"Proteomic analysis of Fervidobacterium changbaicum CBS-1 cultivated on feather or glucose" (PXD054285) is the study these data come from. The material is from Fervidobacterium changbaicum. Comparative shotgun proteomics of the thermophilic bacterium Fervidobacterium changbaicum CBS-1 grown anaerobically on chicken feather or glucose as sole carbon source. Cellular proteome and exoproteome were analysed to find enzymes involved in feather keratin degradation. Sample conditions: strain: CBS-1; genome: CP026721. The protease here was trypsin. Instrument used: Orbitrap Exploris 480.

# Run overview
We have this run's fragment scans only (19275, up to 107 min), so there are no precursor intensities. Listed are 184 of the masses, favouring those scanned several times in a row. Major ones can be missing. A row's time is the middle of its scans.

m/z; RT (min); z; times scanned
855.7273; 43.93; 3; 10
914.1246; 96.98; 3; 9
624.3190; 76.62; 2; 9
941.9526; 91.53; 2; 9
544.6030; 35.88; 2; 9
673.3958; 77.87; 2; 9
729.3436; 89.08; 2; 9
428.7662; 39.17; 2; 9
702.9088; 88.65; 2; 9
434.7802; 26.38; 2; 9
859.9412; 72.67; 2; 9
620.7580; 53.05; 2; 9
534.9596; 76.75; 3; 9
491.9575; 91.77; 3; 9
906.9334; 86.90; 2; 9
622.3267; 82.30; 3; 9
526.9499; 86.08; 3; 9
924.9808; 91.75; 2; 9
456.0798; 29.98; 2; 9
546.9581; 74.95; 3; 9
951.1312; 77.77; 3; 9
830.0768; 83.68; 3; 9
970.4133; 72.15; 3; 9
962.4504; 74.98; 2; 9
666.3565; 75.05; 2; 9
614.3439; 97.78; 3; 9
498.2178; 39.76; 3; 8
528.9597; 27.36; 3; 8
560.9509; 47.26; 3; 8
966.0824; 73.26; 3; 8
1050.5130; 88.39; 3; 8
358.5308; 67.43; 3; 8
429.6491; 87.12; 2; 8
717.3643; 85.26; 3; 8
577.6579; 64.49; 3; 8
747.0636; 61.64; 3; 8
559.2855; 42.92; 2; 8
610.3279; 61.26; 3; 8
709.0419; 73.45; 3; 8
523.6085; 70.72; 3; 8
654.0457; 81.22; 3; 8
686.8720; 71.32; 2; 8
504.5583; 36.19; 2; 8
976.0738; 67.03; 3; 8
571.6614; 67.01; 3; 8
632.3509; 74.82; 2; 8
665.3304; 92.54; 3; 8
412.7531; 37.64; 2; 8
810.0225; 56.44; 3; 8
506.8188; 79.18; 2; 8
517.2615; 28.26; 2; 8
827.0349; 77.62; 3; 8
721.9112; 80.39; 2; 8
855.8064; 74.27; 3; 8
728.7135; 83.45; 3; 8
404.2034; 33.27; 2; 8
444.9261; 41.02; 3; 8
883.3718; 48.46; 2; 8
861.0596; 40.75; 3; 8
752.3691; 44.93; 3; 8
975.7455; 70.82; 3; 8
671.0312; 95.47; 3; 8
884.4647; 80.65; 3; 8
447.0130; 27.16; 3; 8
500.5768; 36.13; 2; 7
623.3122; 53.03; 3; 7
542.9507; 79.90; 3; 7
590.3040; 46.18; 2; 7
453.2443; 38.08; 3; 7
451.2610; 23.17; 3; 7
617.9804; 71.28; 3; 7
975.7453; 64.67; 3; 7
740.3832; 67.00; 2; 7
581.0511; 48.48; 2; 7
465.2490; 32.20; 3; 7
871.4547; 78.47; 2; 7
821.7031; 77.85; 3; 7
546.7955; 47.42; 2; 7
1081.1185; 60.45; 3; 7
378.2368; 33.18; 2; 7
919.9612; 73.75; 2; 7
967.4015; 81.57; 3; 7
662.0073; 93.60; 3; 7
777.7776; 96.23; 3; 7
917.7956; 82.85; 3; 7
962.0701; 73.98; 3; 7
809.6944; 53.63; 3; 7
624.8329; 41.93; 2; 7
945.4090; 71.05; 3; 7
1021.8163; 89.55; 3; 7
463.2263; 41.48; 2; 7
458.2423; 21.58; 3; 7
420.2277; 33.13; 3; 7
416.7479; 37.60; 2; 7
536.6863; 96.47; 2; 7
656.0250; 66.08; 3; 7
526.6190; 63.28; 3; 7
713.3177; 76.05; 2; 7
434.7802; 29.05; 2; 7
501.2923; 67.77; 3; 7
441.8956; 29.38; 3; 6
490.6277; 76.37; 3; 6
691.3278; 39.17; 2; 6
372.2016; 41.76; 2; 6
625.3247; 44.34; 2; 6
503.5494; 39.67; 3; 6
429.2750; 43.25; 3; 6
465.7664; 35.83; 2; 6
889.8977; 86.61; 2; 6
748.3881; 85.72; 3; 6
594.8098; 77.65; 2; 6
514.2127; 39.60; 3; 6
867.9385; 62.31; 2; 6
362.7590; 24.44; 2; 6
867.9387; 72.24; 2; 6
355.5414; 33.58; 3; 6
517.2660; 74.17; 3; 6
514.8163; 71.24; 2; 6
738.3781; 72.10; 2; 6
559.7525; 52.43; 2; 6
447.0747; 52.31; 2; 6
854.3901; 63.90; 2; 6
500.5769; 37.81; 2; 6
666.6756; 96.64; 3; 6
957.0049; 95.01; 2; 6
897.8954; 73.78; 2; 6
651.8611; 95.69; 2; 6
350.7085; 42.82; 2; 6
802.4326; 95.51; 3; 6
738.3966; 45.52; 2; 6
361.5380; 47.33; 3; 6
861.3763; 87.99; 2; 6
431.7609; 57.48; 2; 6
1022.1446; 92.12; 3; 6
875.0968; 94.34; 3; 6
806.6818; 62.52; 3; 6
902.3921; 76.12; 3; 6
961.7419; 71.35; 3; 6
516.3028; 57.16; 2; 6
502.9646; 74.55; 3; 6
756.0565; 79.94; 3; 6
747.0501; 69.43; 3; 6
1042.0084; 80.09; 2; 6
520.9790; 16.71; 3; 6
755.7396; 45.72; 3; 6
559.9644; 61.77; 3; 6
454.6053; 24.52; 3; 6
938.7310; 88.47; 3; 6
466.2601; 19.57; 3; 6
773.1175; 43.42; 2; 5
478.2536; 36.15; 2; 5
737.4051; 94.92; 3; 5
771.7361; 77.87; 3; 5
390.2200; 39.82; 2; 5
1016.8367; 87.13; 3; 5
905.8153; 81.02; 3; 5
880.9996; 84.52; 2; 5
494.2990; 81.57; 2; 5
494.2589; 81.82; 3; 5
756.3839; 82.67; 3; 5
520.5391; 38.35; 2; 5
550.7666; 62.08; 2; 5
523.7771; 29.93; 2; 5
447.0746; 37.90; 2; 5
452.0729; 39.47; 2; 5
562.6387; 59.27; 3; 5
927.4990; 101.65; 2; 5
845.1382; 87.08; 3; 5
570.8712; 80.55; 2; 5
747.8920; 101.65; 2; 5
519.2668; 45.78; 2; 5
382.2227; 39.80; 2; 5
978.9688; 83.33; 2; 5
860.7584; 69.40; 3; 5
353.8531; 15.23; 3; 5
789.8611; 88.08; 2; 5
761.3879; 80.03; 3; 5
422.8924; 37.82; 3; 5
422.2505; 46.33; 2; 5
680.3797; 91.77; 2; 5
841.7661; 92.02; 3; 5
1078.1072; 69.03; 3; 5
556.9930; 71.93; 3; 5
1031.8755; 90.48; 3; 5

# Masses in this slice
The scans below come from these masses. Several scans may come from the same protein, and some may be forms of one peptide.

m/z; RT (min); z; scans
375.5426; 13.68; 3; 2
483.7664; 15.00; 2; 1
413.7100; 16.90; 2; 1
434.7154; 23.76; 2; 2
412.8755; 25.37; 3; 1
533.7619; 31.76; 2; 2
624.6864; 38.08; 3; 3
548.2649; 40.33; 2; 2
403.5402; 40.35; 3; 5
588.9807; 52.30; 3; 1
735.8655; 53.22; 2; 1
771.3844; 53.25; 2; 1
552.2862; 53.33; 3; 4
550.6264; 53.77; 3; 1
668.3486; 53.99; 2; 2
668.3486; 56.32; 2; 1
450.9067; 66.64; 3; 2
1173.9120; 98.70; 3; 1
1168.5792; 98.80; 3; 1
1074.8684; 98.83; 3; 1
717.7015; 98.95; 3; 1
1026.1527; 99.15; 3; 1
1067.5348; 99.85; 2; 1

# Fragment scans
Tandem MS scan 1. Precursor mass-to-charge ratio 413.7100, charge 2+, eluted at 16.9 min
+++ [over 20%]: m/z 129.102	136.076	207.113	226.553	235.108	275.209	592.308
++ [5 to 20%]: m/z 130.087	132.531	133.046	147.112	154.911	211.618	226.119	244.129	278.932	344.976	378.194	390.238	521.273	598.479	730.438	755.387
Assignment: AYAMDKK
Conf.: 99%
Source protein: Peptide ABC transporter substrate-binding protein (CBS1_06675, A0ABX5QSF3)
Fragment ions: y1-H2O+ 129.102, y1-NH3+ 130.087, immonium Y 136.076, y1+ 147.112, a2+ 207.113, b2+ 235.108, int. DK 244.129, y2+ 275.209, y6++ 378.194, y3+ 390.238, y4+ 521.273, y5+ 592.308, y6+ 755.387

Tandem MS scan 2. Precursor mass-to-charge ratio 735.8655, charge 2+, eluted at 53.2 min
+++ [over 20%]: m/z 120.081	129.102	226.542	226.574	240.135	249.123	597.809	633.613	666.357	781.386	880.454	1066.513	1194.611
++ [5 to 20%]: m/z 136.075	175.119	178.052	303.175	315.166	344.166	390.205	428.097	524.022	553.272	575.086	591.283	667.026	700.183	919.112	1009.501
Assignment: FEKGEVDIYSQR
Conf.: 99%
Source protein: Peptide ABC transporter substrate-binding protein (CBS1_06675, A0ABX5QSF3)
Fragment ions: immonium F 120.081, immonium Y 136.075, y1+ 175.119, a2+ 249.123, y2+ 303.175, int. EKG 315.166, y3+ 390.205, y4+ 553.272, b5+ 591.283, y10++ 597.809, y5+ 666.357, y6+ 781.386, y7+ 880.454, y8+ 1009.501, y9+ 1066.513, y10+ 1194.611

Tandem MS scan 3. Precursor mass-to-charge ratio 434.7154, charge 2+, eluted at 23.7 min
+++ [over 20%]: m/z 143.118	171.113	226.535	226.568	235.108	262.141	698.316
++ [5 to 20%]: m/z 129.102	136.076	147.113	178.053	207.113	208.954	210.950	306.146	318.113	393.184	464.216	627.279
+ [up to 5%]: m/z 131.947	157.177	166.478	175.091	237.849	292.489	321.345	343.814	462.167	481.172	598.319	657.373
Assignment: AVAYAMDK
Conf.: 99%
Source protein: Peptide ABC transporter substrate-binding protein (CBS1_06675, A0ABX5QSF3)
Fragment ions: y1-H2O+ 129.102, immonium Y 136.076, a2+ 143.118, y1+ 147.113, b2+ 171.113, int. AY-CO 207.113, int. AY 235.108, y2+ 262.141, int. AYA 306.146, int. AMD 318.113, y3+ 393.184, y4+ 464.216, int. YAMD 481.172, y5+ 627.279, y6+ 698.316

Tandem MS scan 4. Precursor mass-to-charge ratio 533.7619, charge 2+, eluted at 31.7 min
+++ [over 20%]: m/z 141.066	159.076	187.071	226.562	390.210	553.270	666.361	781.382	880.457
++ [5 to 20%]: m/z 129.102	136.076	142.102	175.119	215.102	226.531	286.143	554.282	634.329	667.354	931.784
Relative to scan 2, the neutral mass is about 404.21 Da lighter. The peaks in common include scan 2's y1+, y3+, y4+, y5+, y6+ and y7+. Moved by the same mass: scan 2's b5+ to 187.071 (b2+ here).
Assignment: GEVDIYSQR
Conf.: 99%
Source protein: Peptide ABC transporter substrate-binding protein (CBS1_06675, A0ABX5QSF3)
Fragment ions: immonium Y 136.076, a2+ 159.076, y1+ 175.119, b2+ 187.071, int. VD 215.102, b3+ 286.143, y3+ 390.210, y4+ 553.270, y5+ 666.361, y6+ 781.382, y7+ 880.457

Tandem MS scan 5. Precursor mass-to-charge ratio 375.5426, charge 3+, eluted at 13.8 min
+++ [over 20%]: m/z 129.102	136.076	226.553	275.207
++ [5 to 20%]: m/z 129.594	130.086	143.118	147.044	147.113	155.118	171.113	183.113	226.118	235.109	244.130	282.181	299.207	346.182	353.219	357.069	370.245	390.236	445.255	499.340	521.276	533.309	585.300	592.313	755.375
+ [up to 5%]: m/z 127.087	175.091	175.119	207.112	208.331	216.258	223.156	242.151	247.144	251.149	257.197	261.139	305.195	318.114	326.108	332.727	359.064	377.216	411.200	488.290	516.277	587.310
Compared with scan 1, this peptide measures about 298.20 Da heavier. The peaks in common include scan 1's y1+, y2+, y3+, y4+, y5+ and y6+. Shifted by that mass: scan 1's b2+ to 533.309 (b5+ here).
Assignment: KAVAYAMDKK
Conf.: 99%
Source protein: Peptide ABC transporter substrate-binding protein (CBS1_06675, A0ABX5QSF3)
Fragment ions: y1-H2O+ 129.102, y2-NH3++ 129.594, y1-NH3+ 130.086, immonium Y 136.076, int. AV-CO 143.118, y1+ 147.113, int. AV 171.113, b2-NH3+ 183.113, int. AY-CO 207.112, int. AY 235.109, int. AVA 242.151, int. DK 244.130, y2-H2O+ 257.197, y4++ 261.139, y2+ 275.207, b3-NH3+ 282.181, b3+ 299.207, int. AMD 318.114, b4-NH3+ 353.219, b4+ 370.245, y3+ 390.236, b5-NH3+ 516.277, y4+ 521.276, b5+ 533.309, y5+ 592.313, y6+ 755.375

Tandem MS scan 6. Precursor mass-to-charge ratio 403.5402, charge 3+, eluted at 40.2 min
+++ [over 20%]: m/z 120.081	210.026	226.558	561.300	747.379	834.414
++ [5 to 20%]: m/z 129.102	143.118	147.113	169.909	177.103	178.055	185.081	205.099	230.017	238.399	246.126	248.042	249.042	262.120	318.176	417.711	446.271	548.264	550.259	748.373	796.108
Assignment: LGGFSWDKNGK
Conf.: 99%
Source protein: Peptide ABC transporter substrate-binding protein (CBS1_06675, A0ABX5QSF3)
Fragment ions: immonium F 120.081, y1-H2O+ 129.102, a2+ 143.118, y1+ 147.113, int. GF-CO 177.103, int. GF 205.099, int. GGF 262.120, y3+ 318.176, y7++ 417.711, y4+ 446.271, y10++ 548.264, y5+ 561.300, y6+ 747.379, y7+ 834.414

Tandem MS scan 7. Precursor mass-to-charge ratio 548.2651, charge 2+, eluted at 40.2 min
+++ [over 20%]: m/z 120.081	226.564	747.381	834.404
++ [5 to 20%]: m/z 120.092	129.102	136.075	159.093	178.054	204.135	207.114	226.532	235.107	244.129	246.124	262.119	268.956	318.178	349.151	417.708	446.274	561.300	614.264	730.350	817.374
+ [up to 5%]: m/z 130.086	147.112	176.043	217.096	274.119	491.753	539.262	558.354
Against scan 6, this peptide measures about 113.08 Da lighter. Shared peaks include that scan's y1+, y3+, y4+, y5+, y6+ and y7++.
Assignment: GGFSWDKNGK
Conf.: 99%
Source protein: Peptide ABC transporter substrate-binding protein (CBS1_06675, A0ABX5QSF3)
Fragment ions: immonium F 120.081, y1-H2O+ 129.102, y1-NH3+ 130.086, y1+ 147.112, immonium W 159.093, y2+ 204.135, int. FS-CO 207.114, int. FS-H2O 217.096, int. FS 235.107, int. DK 244.129, int. SW-CO 246.124, b3+ 262.119, int. SW 274.119, y3+ 318.178, b4+ 349.151, y7++ 417.708, y4+ 446.274, precursor-H2O++ 539.262, y5+ 561.300, y6-NH3+ 730.350, y6+ 747.381

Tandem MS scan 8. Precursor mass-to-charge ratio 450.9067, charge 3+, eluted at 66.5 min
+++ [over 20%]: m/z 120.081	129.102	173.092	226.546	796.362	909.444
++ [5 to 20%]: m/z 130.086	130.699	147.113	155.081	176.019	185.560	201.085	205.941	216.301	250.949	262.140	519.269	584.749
Assignment: AELKLGGFSWDK
Conf.: 99%
Source protein: Peptide ABC transporter substrate-binding protein (CBS1_06675, A0ABX5QSF3)
Fragment ions: immonium F 120.081, y1-H2O+ 129.102, y1-NH3+ 130.086, y1+ 147.113, a2+ 173.092, b2+ 201.085, y2+ 262.140, y9++ 519.269, y7+ 796.362, y8+ 909.444

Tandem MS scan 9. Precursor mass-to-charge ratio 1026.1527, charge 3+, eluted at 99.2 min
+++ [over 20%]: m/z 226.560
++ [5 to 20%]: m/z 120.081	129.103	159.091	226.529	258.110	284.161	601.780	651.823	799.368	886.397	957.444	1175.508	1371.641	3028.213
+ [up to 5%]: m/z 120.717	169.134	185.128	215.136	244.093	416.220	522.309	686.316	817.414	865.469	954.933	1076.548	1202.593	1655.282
Assignment: MIDTLFNGLAVEQWSPVSMASPYYNDK
Conf.: 60%
Source protein: Peptide ABC transporter substrate-binding protein (CBS1_06675, A0ABX5QSF3), if the peptide is right
Fragment ions: immonium F 120.081, y1-H2O+ 129.103, immonium W 159.091, int. SPV 284.161, y12++ 686.316, y6+ 799.368, y7+ 886.397, y8+ 957.444, b10+ 1076.548, y10+ 1175.508, y12+ 1371.641

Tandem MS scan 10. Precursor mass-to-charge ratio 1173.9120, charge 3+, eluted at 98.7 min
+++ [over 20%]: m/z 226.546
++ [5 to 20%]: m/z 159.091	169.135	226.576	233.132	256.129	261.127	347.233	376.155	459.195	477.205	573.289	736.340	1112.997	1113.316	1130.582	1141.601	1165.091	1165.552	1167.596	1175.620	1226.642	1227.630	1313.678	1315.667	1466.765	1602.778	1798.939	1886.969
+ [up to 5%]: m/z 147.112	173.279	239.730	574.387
Assignment: M(ox)IDTLFNGLAVEQWSPVSMASPYYNDKVTVK
Conf.: 90%
Source protein: Peptide ABC transporter substrate-binding protein (CBS1_06675, A0ABX5QSF3)
Fragment ions: y1+ 147.112, immonium W 159.091, a2+ 233.132, int. ASP 256.129, b2+ 261.127, y3+ 347.233, b3+ 376.155, b4-H2O+ 459.195, b4+ 477.205, y5+ 574.387, y10+ 1226.642, y11+ 1313.678, y14+ 1602.778, y16+ 1798.939

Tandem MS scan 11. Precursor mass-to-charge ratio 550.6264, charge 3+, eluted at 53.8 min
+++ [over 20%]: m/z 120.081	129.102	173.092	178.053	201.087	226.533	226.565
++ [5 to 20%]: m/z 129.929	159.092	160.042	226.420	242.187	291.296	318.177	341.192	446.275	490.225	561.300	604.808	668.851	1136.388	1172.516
Against scan 8, the neutral mass is about 299.16 Da heavier. The peaks in common include that scan's b2+. Shifted by that mass, divided by the ion's charge: that scan's y1+ to 446.275 (y4+ here), y2+ to 561.300 (y5+ here), y9++ to 668.851 (y12++ here).
Assignment: AELKLGGFSWDKNGK
Conf.: 90%
Source protein: Peptide ABC transporter substrate-binding protein (CBS1_06675, A0ABX5QSF3)
Fragment ions: immonium F 120.081, y1-H2O+ 129.102, immonium W 159.092, a2+ 173.092, b2+ 201.087, y3+ 318.177, y4+ 446.275, y5+ 561.300, y11++ 604.808, y12++ 668.851

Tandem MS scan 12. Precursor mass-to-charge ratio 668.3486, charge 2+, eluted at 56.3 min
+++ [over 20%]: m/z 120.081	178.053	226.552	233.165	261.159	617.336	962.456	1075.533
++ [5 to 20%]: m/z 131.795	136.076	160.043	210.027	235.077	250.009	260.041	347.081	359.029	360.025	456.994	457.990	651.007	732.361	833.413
Assignment: FIIETN(deam)AGNTVR
Conf.: 90%
Source protein: Peptide ABC transporter substrate-binding protein (CBS1_06675, A0ABX5QSF3)
Fragment ions: immonium F 120.081, a2+ 233.165, b2+ 261.159, y6+ 617.336, y7+ 732.361, y8+ 833.413, y9+ 962.456, y10+ 1075.533

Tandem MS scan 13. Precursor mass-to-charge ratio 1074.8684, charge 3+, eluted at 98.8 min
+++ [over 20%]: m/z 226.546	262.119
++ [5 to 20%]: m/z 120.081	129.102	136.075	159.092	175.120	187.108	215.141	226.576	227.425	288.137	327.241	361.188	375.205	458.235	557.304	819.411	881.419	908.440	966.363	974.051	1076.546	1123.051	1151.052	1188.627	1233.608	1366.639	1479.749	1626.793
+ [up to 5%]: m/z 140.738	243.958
Assignment: FNITVLAYGPAYGTQFITFNWNNKDEAK
Conf.: 60%
Source protein: Peptide ABC transporter substrate-binding protein (CBS1_06675, A0ABX5QSF3), if the peptide is right
Fragment ions: immonium F 120.081, y1-H2O+ 129.102, immonium Y 136.075, immonium W 159.092, b2+ 262.119, b3+ 375.205, b5-H2O+ 557.304, y20++ 1151.052, y11+ 1366.639, y13+ 1626.793

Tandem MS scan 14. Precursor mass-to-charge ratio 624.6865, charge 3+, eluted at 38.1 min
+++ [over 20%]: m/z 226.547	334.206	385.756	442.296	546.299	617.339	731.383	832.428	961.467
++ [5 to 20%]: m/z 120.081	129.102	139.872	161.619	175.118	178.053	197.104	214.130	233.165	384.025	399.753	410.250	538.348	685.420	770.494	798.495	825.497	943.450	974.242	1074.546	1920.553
Assignment: GRPVKFIIETNAGNTVR
Conf.: 99%
Source protein: Peptide ABC transporter substrate-binding protein (CBS1_06675, A0ABX5QSF3)
Fragment ions: immonium F 120.081, y1+ 175.118, b2-NH3+ 197.104, b2+ 214.130, b6-H2O++ 334.206, b7++ 399.753, b4+ 410.250, b5+ 538.348, y5+ 546.299, y6+ 617.339, b6+ 685.420, y7+ 731.383, b7+ 798.495, y8+ 832.428, y9-H2O+ 943.450, y9+ 961.467, y10+ 1074.546

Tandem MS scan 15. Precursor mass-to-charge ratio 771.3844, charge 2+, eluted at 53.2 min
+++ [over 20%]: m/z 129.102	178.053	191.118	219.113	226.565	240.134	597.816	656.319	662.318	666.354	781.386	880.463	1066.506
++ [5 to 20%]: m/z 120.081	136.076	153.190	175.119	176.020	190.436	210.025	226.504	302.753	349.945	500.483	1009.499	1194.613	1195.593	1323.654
Against scan 2, this peptide measures about 71.04 Da heavier. The peaks in common include that scan's y1+, y5+, y6+, y7+, y8+, y9+, y10+ and y10++. Moved by the same mass: that scan's b5+ to 662.318 (b6+ here).
Assignment: AFEKGEVDIYSQR
Conf.: 99%
Source protein: Peptide ABC transporter substrate-binding protein (CBS1_06675, A0ABX5QSF3)
Fragment ions: immonium F 120.081, immonium Y 136.076, y1+ 175.119, a2+ 191.118, b2+ 219.113, y10++ 597.816, b6+ 662.318, y5+ 666.354, y6+ 781.386, y7+ 880.463, y8+ 1009.499, y9+ 1066.506, y10+ 1194.613, y11+ 1323.654

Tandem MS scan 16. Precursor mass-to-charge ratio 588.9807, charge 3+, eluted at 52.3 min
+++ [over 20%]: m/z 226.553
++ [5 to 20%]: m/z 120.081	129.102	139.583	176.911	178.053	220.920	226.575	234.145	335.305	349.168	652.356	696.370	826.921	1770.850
Assignment: LGGFSWDKNGKLIDSK
Conf.: 60%
Source protein: Peptide ABC transporter substrate-binding protein (CBS1_06675, A0ABX5QSF3), if the peptide is right
Fragment ions: immonium F 120.081, y1-H2O+ 129.102, y2+ 234.145, y3+ 349.168, b12++ 652.356

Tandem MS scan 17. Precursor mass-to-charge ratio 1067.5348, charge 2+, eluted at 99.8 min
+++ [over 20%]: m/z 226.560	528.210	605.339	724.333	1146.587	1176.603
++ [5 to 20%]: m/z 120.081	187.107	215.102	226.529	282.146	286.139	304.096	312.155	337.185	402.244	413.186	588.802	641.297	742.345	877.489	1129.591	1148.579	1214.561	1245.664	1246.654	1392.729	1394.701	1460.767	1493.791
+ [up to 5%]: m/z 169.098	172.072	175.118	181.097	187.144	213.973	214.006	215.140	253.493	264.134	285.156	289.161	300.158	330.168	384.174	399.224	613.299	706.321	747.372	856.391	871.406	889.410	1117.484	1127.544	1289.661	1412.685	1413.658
Assignment: (pyro)-QLGMDITFVPGDFNTLINR
Conf.: 99%
Source protein: Peptide ABC transporter substrate-binding protein (CBS1_06675, A0ABX5QSF3)
Fragment ions: immonium F 120.081, y1+ 175.118, int. IT-CO 187.144, int. IT 215.140, b3-H2O+ 264.134, b3+ 282.146, y2+ 289.161, int. GMD 304.096, int. DIT-H2O 312.155, int. DIT 330.168, y3+ 402.244, b4+ 413.186, b5+ 528.210, a6+ 613.299, b6+ 641.297, b7-H2O+ 724.333, b7+ 742.345, b8-H2O+ 871.406, y7+ 877.489, b8+ 889.410, y10+ 1146.587, y11+ 1245.664, y12+ 1392.729, y13+ 1493.791

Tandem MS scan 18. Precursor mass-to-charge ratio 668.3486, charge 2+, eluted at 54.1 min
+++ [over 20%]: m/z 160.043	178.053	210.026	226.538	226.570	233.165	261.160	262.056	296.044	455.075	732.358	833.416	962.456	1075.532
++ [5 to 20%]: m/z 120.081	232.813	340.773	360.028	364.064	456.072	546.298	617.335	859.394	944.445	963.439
The same precursor as scan 12, but 2 min earlier. Recurring here: that scan's b2+, y6+, y7+, y8+, y9+ and y10+.
Assignment: FIIETN(deam)AGNTVR
Conf.: 99%
Source protein: Peptide ABC transporter substrate-binding protein (CBS1_06675, A0ABX5QSF3)
Fragment ions: immonium F 120.081, a2+ 233.165, b2+ 261.160, y5+ 546.298, y6+ 617.335, y7+ 732.358, y8+ 833.416, b9-NH3+ 944.445, y9+ 962.456, y10+ 1075.532

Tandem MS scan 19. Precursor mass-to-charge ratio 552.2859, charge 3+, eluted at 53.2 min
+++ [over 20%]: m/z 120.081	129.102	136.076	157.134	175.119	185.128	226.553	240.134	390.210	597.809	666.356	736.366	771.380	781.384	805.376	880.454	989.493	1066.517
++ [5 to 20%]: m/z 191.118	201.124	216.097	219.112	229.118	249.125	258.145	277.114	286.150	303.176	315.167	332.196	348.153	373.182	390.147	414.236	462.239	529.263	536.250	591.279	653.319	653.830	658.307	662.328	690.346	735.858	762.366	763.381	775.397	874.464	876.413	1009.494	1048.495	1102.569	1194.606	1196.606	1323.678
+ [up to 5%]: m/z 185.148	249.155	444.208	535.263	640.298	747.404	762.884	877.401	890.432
Against scan 15, this peptide measures about 113.08 Da heavier. Recurring here: that scan's y1+, y5+, y6+, y7+, y8+, y9+, y10+ and y10++. Moved by the same mass: that scan's b2+ to 332.196 (b3+ here), b6+ to 775.397 (b7+ here).
Assignment: LAFEKGEVDIYSQR
Conf.: 99%
Source protein: Peptide ABC transporter substrate-binding protein (CBS1_06675, A0ABX5QSF3)
Fragment ions: immonium F 120.081, immonium Y 136.076, a2+ 157.134, y1+ 175.119, b2+ 185.128, int. AF-CO 191.118, int. EV-CO 201.124, int. SQ 216.097, int. AF 219.112, int. EV 229.118, int. EK-H2O 240.134, int. EK 258.145, y2-NH3+ 286.150, y2+ 303.176, b6-NH3++ 315.167, b3+ 332.196, int. AFE 348.153, y3-NH3+ 373.182, y3+ 390.210, int. KGEV 414.236, int. EKGE 444.208, y4-H2O+ 535.263, y4-NH3+ 536.250, y10++ 597.809, y11-H2O++ 653.319, y11++ 662.328, y5+ 666.356, y12++ 735.858, y12++ isotope 736.366, a7+ 747.404, y13-H2O++ 762.366, y6-H2O+ 763.381, y13++ 771.380, b7+ 775.397, y6+ 781.384, b8+ 874.464, y7+ 880.454, b9+ 989.493, y8+ 1009.494, y9-H2O+ 1048.495, y9+ 1066.517, b10+ 1102.569, y10+ 1194.606

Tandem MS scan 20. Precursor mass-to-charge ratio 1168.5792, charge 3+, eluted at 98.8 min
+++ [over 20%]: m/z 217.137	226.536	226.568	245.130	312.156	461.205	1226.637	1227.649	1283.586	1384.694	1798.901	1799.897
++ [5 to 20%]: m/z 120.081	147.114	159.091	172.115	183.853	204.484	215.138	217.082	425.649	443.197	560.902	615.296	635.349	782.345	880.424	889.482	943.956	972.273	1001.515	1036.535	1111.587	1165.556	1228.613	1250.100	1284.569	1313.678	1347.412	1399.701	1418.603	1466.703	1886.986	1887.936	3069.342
Against scan 10, this peptide measures about 16.00 Da lighter. The peaks in common include scan 10's y1+, y10+, y11+ and y16+. Shifted by that mass: scan 10's b2+ to 245.130, b4+ to 461.205.
Assignment: MIDTLFNGLAVEQWSPVSMASPYYNDKVTVK
Conf.: 90%
Source protein: Peptide ABC transporter substrate-binding protein (CBS1_06675, A0ABX5QSF3)
Fragment ions: immonium F 120.081, y1+ 147.114, immonium W 159.091, y4-NH3++ 215.138, a2+ 217.137, b2+ 245.130, b4-H2O+ 443.197, b4+ 461.205, y9-H2O+ 1111.587, y10+ 1226.637, y10+ isotope 1227.649, y22++ 1250.100, y11+ 1313.678, y12+ 1384.694, y16+ 1798.901, y16+ isotope 1799.897

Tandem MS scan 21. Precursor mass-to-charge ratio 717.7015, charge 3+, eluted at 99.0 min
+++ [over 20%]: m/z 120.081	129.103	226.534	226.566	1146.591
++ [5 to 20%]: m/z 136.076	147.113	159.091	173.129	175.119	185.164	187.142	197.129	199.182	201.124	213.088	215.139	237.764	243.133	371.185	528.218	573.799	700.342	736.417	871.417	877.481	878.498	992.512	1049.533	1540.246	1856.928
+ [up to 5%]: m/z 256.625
Relative to scan 17, the neutral mass is about 17.03 Da heavier. The peaks in common include scan 17's y1+, y7+ and y10+.
Assignment: QLGMDITFVPGDFNTLINR
Conf.: 90%
Source protein: Peptide ABC transporter substrate-binding protein (CBS1_06675, A0ABX5QSF3)
Fragment ions: immonium F 120.081, y1+ 175.119, b5-NH3+ 528.218, y10++ 573.799, y7+ 877.481, y8+ 992.512, y9+ 1049.533, y10+ 1146.591

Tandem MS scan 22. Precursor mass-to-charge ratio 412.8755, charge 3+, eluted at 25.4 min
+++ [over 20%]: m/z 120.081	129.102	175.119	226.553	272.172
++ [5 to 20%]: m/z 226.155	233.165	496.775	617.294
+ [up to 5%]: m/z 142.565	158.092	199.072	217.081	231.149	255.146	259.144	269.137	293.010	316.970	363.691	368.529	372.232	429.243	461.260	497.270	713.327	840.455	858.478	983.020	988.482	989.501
Assignment: DEAKREWFR
Conf.: 90%
Source protein: Peptide ABC transporter substrate-binding protein (CBS1_06675, A0ABX5QSF3)
Fragment ions: immonium F 120.081, y1-NH3+ 158.092, y1+ 175.119, a2+ 217.081, y6++ 461.260, y7++ 496.775

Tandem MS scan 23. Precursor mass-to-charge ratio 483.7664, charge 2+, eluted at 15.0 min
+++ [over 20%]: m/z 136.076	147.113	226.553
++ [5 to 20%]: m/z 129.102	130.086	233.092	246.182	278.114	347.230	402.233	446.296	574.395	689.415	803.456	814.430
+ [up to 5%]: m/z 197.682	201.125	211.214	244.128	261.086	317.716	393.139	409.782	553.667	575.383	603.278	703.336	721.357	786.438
Relative to scan 10, this peptide measures about 2553.20 Da lighter. Recurring here: that scan's y1+, y3+ and y5+.
Assignment: YNDKVTVK
Conf.: 99%
Source protein: Peptide ABC transporter substrate-binding protein (CBS1_06675, A0ABX5QSF3)
Fragment ions: y1-H2O+ 129.102, y1-NH3+ 130.086, immonium Y 136.076, y1+ 147.113, int. VT 201.125, int. DK 244.128, y2+ 246.182, b2-NH3+ 261.086, b2+ 278.114, y3+ 347.230, b3+ 393.139, y7++ 402.233, y4+ 446.296, y5+ 574.395, b5-NH3+ 603.278, y6+ 689.415, b6-H2O+ 703.336, b6+ 721.357, y7-NH3+ 786.438, y7+ 803.456

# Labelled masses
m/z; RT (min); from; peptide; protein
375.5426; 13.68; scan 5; KAVAYAMDKK; Peptide ABC transporter substrate-binding protein (A0ABX5QSF3)
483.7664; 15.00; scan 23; YNDKVTVK; Peptide ABC transporter substrate-binding protein (A0ABX5QSF3)
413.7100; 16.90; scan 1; AYAMDKK; Peptide ABC transporter substrate-binding protein (A0ABX5QSF3)
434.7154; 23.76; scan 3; AVAYAMDK; Peptide ABC transporter substrate-binding protein (A0ABX5QSF3)
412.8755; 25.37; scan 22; DEAKREWFR; Peptide ABC transporter substrate-binding protein (A0ABX5QSF3)
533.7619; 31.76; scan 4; GEVDIYSQR; Peptide ABC transporter substrate-binding protein (A0ABX5QSF3)
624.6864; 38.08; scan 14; GRPVKFIIETNAGNTVR; Peptide ABC transporter substrate-binding protein (A0ABX5QSF3)
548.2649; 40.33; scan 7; GGFSWDKNGK; Peptide ABC transporter substrate-binding protein (A0ABX5QSF3)
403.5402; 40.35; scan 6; LGGFSWDKNGK; Peptide ABC transporter substrate-binding protein (A0ABX5QSF3)
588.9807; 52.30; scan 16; LGGFSWDKNGKLIDSK (uncertain); Peptide ABC transporter substrate-binding protein (A0ABX5QSF3), if the peptide is right
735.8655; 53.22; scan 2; FEKGEVDIYSQR; Peptide ABC transporter substrate-binding protein (A0ABX5QSF3)
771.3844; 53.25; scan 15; AFEKGEVDIYSQR; Peptide ABC transporter substrate-binding protein (A0ABX5QSF3)
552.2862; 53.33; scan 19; LAFEKGEVDIYSQR; Peptide ABC transporter substrate-binding protein (A0ABX5QSF3)
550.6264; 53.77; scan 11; AELKLGGFSWDKNGK; Peptide ABC transporter substrate-binding protein (A0ABX5QSF3)
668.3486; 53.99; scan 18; FIIETN(deam)AGNTVR; Peptide ABC transporter substrate-binding protein (A0ABX5QSF3)
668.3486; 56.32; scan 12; FIIETN(deam)AGNTVR; Peptide ABC transporter substrate-binding protein (A0ABX5QSF3)
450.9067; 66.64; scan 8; AELKLGGFSWDK; Peptide ABC transporter substrate-binding protein (A0ABX5QSF3)
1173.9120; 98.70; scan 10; M(ox)IDTLFNGLAVEQWSPVSMASPYYNDKVTVK; Peptide ABC transporter substrate-binding protein (A0ABX5QSF3)
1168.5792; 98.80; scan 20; MIDTLFNGLAVEQWSPVSMASPYYNDKVTVK; Peptide ABC transporter substrate-binding protein (A0ABX5QSF3)
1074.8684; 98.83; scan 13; FNITVLAYGPAYGTQFITFNWNNKDEAK (uncertain); Peptide ABC transporter substrate-binding protein (A0ABX5QSF3), if the peptide is right
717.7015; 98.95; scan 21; QLGMDITFVPGDFNTLINR; Peptide ABC transporter substrate-binding protein (A0ABX5QSF3)
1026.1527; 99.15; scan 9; MIDTLFNGLAVEQWSPVSMASPYYNDK (uncertain); Peptide ABC transporter substrate-binding protein (A0ABX5QSF3), if the peptide is right
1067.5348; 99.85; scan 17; (pyro)-QLGMDITFVPGDFNTLINR; Peptide ABC transporter substrate-binding protein (A0ABX5QSF3)

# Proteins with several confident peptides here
- Scans 1, 2, 3, 4, 5, 6, 7, 8, 10, 11, 12, 14, 15, 17, 18, 19, 20, 21, 22 and 23: 17 peptides of Peptide ABC transporter substrate-binding protein (CBS1_06675, A0ABX5QSF3). These scans cover residues 263-276, 319-327, 333-342, 344-374, 384-398, 404-420 and 433-451 of its 582 residues. Scans 9, 13 and 16 may belong here too.